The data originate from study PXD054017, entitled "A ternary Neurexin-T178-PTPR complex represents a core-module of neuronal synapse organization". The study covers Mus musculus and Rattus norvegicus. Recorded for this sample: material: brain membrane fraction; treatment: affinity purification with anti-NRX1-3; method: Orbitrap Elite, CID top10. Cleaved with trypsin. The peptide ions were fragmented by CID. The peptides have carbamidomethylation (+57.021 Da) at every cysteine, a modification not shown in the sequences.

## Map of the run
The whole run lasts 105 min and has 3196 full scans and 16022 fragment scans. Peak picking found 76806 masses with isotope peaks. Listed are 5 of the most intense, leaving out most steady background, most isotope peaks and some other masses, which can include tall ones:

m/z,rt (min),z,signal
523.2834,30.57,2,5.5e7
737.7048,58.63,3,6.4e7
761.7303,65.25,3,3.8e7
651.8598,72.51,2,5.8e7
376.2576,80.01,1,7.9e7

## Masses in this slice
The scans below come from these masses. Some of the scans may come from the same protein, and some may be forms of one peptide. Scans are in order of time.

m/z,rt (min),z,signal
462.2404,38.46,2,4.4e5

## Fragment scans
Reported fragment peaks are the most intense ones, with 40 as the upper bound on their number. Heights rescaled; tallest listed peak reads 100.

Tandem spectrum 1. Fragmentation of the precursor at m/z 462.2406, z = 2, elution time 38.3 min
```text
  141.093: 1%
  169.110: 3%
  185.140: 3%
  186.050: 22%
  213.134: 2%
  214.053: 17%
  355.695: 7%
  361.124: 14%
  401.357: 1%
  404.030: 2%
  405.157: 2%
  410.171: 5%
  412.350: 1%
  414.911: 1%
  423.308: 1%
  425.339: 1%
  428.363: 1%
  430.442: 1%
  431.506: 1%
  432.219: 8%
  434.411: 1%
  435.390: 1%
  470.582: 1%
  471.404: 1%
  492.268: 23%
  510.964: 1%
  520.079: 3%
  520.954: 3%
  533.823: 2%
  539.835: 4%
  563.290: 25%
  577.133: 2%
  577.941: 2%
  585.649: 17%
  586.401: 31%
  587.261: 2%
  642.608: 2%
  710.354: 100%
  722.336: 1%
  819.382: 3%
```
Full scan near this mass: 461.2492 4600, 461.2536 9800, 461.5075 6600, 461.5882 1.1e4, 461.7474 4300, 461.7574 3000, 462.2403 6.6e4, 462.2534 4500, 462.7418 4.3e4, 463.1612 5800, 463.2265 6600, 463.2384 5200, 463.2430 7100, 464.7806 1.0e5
Fragment ions:
710.354: y6
563.290: y5
492.268: y4
432.219: b4
Sequence: NVFAGM[Oxidation]IR (0.90)

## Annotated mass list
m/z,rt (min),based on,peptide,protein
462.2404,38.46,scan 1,NVFAGM[Oxidation]IR,Lrrtm3